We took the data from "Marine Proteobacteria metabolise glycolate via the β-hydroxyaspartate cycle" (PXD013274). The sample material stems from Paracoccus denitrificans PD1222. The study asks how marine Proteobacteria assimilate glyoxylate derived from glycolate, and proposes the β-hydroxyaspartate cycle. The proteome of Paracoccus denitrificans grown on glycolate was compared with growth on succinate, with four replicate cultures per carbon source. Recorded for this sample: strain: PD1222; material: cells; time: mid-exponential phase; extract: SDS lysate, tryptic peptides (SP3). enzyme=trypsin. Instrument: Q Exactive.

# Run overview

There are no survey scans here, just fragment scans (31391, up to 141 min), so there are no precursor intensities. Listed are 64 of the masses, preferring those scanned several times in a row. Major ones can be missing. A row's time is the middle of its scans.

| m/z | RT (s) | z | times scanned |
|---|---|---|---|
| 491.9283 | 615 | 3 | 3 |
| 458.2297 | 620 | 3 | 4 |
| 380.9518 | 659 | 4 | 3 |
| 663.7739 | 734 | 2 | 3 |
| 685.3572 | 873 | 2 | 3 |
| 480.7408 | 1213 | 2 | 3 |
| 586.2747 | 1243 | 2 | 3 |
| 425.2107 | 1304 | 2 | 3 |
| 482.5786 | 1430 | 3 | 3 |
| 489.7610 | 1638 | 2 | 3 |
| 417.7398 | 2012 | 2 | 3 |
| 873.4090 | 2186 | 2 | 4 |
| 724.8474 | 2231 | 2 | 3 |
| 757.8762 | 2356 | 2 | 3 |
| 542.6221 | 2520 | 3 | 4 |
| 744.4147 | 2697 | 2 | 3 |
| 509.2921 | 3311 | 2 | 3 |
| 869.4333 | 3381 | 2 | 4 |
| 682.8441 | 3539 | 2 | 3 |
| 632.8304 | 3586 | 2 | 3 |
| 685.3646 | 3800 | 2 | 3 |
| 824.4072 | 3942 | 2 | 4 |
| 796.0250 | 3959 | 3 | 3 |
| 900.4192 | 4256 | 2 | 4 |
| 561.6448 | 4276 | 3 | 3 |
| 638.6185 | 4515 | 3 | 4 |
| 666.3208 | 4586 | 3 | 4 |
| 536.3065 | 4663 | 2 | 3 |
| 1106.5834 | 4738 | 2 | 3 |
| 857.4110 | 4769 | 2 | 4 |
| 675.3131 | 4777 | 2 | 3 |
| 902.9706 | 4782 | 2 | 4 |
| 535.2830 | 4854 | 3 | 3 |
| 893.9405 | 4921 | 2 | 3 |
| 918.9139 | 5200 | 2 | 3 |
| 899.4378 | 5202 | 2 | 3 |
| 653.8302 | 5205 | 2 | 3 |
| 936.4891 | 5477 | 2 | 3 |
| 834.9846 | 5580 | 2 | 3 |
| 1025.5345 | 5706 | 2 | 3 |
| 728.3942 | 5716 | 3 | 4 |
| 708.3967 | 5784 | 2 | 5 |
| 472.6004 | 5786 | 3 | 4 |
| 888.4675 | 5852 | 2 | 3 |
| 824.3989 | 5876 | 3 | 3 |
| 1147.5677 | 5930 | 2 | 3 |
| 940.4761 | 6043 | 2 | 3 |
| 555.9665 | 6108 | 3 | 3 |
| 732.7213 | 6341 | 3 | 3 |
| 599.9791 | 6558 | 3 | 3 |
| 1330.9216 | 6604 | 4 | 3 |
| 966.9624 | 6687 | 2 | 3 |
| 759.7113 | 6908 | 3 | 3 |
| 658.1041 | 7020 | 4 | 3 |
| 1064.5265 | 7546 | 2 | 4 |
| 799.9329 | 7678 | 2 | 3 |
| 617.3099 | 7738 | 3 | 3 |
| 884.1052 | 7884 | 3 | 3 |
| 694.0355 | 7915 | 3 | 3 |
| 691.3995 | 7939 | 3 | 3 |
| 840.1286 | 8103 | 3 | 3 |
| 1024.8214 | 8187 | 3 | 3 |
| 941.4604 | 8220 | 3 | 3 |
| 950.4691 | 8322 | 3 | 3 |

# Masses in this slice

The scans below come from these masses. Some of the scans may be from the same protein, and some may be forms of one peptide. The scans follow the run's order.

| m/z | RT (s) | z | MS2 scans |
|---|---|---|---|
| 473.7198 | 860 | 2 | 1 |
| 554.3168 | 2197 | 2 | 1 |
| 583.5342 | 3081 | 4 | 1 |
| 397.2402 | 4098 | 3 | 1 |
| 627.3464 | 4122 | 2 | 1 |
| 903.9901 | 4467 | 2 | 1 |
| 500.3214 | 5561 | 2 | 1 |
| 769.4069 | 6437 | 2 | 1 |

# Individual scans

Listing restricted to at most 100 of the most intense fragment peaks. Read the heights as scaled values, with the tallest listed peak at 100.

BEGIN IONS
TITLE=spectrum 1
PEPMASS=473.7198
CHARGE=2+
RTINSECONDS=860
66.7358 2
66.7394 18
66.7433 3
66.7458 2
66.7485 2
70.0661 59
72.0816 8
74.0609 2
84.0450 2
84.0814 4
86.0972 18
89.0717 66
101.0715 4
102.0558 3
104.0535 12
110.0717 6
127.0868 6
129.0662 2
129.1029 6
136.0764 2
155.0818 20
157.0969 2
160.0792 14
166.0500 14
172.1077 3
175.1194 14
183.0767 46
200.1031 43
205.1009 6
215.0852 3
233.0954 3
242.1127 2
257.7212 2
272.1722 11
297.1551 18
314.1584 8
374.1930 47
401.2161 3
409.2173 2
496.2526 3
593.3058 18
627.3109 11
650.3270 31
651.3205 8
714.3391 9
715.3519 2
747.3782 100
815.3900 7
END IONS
Fragment assignments: 70.07 is immonium P, 175.12 is y1, 104.05 is immonium M, 272.17 is y2, 627.31 is y5, 714.34 is y6, 314.16 is y5^2+, 815.39 is y7, 205.10 is a2, 233.10 is b2, 215.09 is b2-H2O, 102.06 is immonium E, 401.22 is y3, 74.06 is immonium T, 84.05 is immonium E-H2O
Hits:
#1 MTSPEEPR - very high
From: Glyoxalase/bleomycin resistance protein/dioxygenase (Pden_3863, A1B8T5)

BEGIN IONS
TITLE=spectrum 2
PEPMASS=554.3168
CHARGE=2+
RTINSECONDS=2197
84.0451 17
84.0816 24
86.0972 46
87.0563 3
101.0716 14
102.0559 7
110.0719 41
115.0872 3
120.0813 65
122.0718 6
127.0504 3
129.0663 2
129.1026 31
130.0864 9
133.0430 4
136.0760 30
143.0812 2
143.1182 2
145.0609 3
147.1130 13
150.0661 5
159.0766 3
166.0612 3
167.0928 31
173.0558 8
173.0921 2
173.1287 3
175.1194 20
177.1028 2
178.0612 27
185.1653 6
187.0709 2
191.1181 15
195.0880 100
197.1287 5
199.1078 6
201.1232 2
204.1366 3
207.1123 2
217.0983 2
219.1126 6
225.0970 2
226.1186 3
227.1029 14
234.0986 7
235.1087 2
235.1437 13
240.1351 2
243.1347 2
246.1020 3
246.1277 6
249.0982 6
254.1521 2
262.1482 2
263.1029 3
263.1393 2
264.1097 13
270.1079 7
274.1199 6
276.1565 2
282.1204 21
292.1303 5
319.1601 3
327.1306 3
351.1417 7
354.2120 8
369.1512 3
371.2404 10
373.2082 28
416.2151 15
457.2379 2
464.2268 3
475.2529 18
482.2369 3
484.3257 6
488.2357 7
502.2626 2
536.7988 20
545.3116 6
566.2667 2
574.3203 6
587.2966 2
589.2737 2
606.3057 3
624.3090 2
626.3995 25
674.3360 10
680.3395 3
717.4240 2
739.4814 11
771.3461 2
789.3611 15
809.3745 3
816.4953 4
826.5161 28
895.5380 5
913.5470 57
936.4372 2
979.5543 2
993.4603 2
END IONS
Fragment assignments: 195.09 is b2, 913.55 is y9, 86.10 is immonium L/I, 110.07 is immonium H, 167.09 is a2, 826.52 is y8, 626.40 is y6, 282.12 is b3, 175.12 is y1, 264.11 is b3-H2O, 739.48 is y7, 371.24 is y3, 354.21 is y3-NH3, 351.14 is b4-H2O, 484.33 is y4, 545.31 is precursor-H2O^2+, 895.54 is y9-H2O, 197.13 is internal PV, 115.09 is internal AA-CO, 369.15 is b4, 482.24 is b5, 464.23 is b5-H2O, 606.31 is b7-H2O, 173.13 is internal SL-CO, 143.08 is internal AA, 201.12 is internal SL, 624.31 is b7, 225.10 is internal HS
Hits:
#1 GHSSLAALPVR - very high
From: ABC transporter related protein (Pden_4385, A1BAA5)

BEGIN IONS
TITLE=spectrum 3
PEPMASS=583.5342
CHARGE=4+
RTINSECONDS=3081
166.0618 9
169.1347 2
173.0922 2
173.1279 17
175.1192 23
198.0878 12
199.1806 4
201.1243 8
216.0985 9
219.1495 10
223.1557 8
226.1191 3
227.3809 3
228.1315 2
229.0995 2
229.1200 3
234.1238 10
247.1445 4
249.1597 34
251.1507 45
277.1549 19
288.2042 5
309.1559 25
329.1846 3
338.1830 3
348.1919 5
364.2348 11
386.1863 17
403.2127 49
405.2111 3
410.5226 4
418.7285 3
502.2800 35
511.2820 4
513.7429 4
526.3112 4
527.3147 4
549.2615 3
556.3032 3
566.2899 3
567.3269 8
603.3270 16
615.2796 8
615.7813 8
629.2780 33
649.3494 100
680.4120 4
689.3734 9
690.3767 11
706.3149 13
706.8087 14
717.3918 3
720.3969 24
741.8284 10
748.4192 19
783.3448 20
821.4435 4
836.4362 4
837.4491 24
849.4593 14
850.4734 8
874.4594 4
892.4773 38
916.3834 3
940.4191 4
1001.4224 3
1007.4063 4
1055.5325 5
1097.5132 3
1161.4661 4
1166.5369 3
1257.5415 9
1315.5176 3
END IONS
Fragment assignments: 649.35 is y5, 403.21 is y3, 251.15 is b2, 502.28 is y4, 629.28 is b11^2+, 175.12 is y1, 783.34 is b15-H2O^2+, 748.42 is y6, 386.19 is y3-NH3, 173.13 is internal LS-CO, 849.46 is y7, 706.31 is b13^2+, 364.23 is b3, 219.15 is internal VF-CO, 741.83 is b14^2+, 1257.54 is b11, 201.12 is internal LS, 223.16 is a2, 348.19 is internal TVF, 247.14 is internal VF, 513.74 is b9^2+, 226.12 is internal PGA, 549.26 is b10^2+, 329.18 is internal GATV, 1097.51 is b10, 338.18 is internal HLS, 229.10 is internal PM, 173.09 is internal AT
Hits:
#1 LHLSEHHGDAC(cam)PGATVFVPMR - very high
From: Glyoxalase/bleomycin resistance protein/dioxygenase (Pden_3863, A1B8T5)

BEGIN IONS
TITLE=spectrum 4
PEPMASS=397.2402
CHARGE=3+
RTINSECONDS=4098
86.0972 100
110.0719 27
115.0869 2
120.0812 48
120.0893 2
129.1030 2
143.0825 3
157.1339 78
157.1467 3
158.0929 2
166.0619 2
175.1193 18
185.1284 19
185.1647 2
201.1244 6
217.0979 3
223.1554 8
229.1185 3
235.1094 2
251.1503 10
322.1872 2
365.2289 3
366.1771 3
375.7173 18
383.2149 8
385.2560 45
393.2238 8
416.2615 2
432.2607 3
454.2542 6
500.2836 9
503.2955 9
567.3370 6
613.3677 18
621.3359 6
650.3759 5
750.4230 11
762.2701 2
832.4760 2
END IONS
Fragment assignments: 86.10 is immonium L/I, 157.13 is a2, 385.26 is y3, 110.07 is immonium H, 185.13 is b2, 175.12 is y1, 613.37 is y5, 375.72 is y6^2+, 750.42 is y6, 251.15 is internal LH, 500.28 is y4, 503.30 is y9^2+, 223.16 is internal LH-CO, 393.22 is internal AALH, 201.12 is internal LD-CO, 229.12 is internal LD, 143.08 is internal AA, 366.18 is internal HLD, 432.26 is y7^2+, 158.09 is y1-NH3, 115.09 is internal AA-CO, 322.19 is internal ALH
Hits:
#1 AIAALHLDPLR - very high
From: ABC transporter related protein (Pden_4385, A1BAA5)

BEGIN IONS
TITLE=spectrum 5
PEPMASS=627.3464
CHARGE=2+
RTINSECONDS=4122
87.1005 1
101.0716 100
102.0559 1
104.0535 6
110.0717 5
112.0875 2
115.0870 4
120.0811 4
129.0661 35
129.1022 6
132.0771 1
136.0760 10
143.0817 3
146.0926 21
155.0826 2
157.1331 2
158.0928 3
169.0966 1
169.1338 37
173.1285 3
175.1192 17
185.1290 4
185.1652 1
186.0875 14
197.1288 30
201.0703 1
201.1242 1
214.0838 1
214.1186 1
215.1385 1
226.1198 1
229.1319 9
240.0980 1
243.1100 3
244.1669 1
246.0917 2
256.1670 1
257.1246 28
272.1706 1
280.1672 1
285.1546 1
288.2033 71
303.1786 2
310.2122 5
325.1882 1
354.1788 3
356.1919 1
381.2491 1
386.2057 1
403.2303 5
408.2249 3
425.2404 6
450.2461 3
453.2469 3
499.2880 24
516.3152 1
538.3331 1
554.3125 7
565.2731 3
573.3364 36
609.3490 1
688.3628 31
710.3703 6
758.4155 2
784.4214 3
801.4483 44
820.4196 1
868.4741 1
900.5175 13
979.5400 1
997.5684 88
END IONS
Fragment assignments: 101.07 is a2, 997.57 is y9, 288.20 is y2, 801.45 is y7, 169.13 is internal PV-CO, 573.34 is y5, 129.07 is b2, 688.36 is y6, 197.13 is internal PV, 257.12 is b3, 499.29 is y9^2+, 175.12 is y1, 186.09 is internal GQ, 900.52 is y8, 229.13 is a3, 554.31 is y10-H2O^2+, 425.24 is internal PVLD, 310.21 is internal PVL, 403.23 is y3, 158.09 is y1-NH3, 784.42 is y7-NH3, 453.25 is b5, 354.18 is b4, 112.09 is immonium R-NH3, 325.19 is internal QPV, 516.32 is y4, 240.10 is b3-NH3, 386.21 is y3-NH3, 226.12 is internal QP
Hits:
#1 AGQPVLDGIDLR - very high
From: ABC transporter related protein (Pden_4385, A1BAA5)

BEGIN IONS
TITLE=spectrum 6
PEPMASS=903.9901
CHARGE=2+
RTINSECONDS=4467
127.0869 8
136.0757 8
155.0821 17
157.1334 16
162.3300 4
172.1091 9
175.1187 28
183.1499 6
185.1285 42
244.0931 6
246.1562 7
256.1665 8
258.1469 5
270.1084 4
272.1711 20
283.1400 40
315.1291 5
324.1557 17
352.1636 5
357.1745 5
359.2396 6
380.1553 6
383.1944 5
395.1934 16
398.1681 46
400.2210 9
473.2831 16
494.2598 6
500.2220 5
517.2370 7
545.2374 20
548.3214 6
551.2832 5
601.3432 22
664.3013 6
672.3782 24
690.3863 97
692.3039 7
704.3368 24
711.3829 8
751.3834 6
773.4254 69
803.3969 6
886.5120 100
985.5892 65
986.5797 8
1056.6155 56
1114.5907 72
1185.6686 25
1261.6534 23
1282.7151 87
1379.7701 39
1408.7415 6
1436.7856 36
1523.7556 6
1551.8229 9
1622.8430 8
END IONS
Fragment assignments: 886.51 is y8, 690.39 is y13^2+, 1282.72 is y12, 773.43 is y7, 985.59 is y9, 1056.62 is y10, 185.13 is b2, 1379.77 is y13, 1436.79 is y14, 175.12 is y1, 1185.67 is y11, 672.38 is y6, 601.34 is y5, 155.08 is internal GP, 324.16 is internal PPE, 395.19 is internal PPEA, 157.13 is a2, 473.28 is y4, 1551.82 is y15, 127.09 is internal GP-CO, 256.17 is b3, 1622.84 is y16, 246.16 is y2, 359.24 is y3, 244.09 is internal ADG, 494.26 is internal PPEAV, 315.13 is internal AADG, 270.11 is internal DGP
Hits:
#1 IAADGPPEAVLTAQNLAR - very high
From: ABC transporter related protein (Pden_4385, A1BAA5)

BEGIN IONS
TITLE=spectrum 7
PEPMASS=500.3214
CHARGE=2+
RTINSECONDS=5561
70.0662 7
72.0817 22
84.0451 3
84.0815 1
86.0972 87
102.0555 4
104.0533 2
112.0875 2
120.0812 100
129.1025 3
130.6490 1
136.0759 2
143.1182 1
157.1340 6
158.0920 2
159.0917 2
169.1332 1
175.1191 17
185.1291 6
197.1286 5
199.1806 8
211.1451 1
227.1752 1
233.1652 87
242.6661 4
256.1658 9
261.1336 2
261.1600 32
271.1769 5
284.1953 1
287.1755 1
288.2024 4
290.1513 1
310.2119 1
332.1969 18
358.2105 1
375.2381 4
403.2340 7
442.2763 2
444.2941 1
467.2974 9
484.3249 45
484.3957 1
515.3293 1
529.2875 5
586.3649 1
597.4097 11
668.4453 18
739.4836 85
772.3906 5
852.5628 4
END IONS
Fragment assignments: 120.08 is immonium F, 86.10 is immonium L/I, 233.17 is a2, 739.48 is y7, 484.32 is y4, 261.16 is b2, 72.08 is immonium V, 668.45 is y6, 332.20 is b3, 175.12 is y1, 597.41 is y5, 467.30 is y4-NH3, 256.17 is internal LAA, 403.23 is b4, 70.07 is immonium P, 157.13 is internal LA-CO, 185.13 is internal LA, 197.13 is internal PV, 271.18 is y2-NH3, 242.67 is y4^2+, 375.24 is a4, 288.20 is y2, 852.56 is y8, 112.09 is immonium R-NH3, 158.09 is y1-NH3, 310.21 is internal IPV, 211.15 is internal IP, 169.13 is internal PV-CO
Hits:
#1 FLAAIPVLR - very high
From: Glyoxalase/bleomycin resistance protein/dioxygenase (Pden_3863, A1B8T5)

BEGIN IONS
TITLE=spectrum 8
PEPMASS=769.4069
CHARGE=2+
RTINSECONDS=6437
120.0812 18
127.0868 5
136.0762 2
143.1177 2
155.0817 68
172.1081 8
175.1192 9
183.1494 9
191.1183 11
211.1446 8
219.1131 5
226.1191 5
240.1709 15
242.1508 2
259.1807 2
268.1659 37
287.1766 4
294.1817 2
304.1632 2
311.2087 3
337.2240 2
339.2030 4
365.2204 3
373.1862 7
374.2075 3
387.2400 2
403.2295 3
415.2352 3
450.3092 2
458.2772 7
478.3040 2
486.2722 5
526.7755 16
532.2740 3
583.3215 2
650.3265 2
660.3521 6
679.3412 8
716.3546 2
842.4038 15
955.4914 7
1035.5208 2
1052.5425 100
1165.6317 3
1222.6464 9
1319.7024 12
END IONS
Fragment assignments: 1052.54 is y8, 155.08 is internal PG, 268.17 is internal PGL, 120.08 is immonium F, 526.78 is y8^2+, 842.40 is y6, 1319.70 is y11, 191.12 is a2, 183.15 is internal LP-CO, 175.12 is y1, 1222.65 is y10, 211.14 is internal LP, 679.34 is y5, 955.49 is y7, 458.28 is a5, 373.19 is b4, 660.35 is y11^2+, 486.27 is b5, 219.11 is b2, 127.09 is internal PG-CO, 226.12 is internal APG, 339.20 is internal APGL, 374.21 is internal PLY, 403.23 is y3, 532.27 is y4, 1165.63 is y9, 365.22 is internal PGLP, 136.08 is immonium Y, 1035.52 is y8-NH3, 478.30 is internal PGLPL, 304.16 is y2, 583.32 is b6
Hits:
#1 FAPGLPLYFEVER - very high
From: Glyoxalase/bleomycin resistance protein/dioxygenase (Pden_3863, A1B8T5)

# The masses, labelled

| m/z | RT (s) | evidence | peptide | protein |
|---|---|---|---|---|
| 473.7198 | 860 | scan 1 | MTSPEEPR | Glyoxalase/bleomycin resistance protein/dioxygenase (A1B8T5) |
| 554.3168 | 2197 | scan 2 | GHSSLAALPVR | ABC transporter related protein (A1BAA5) |
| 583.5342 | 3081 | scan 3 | LHLSEHHGDAC(cam)PGATVFVPMR | Glyoxalase/bleomycin resistance protein/dioxygenase (A1B8T5) |
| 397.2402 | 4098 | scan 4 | AIAALHLDPLR | ABC transporter related protein (A1BAA5) |
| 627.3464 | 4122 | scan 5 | AGQPVLDGIDLR | ABC transporter related protein (A1BAA5) |
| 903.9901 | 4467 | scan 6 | IAADGPPEAVLTAQNLAR | ABC transporter related protein (A1BAA5) |
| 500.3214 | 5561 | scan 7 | FLAAIPVLR | Glyoxalase/bleomycin resistance protein/dioxygenase (A1B8T5) |
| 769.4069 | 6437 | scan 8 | FAPGLPLYFEVER | Glyoxalase/bleomycin resistance protein/dioxygenase (A1B8T5) |

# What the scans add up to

- Scans 1, 3, 7 and 8: 4 peptides of Glyoxalase/bleomycin resistance protein/dioxygenase (Pden_3863, A1B8T5). These scans cover residues 1-17, 42-54 and 59-79 of its 128 residues.
- Scans 2, 4, 5 and 6: 4 peptides of ABC transporter related protein (Pden_4385, A1BAA5). These scans cover residues 12-23, 55-65, 112-122 and 206-223 of its 251 residues.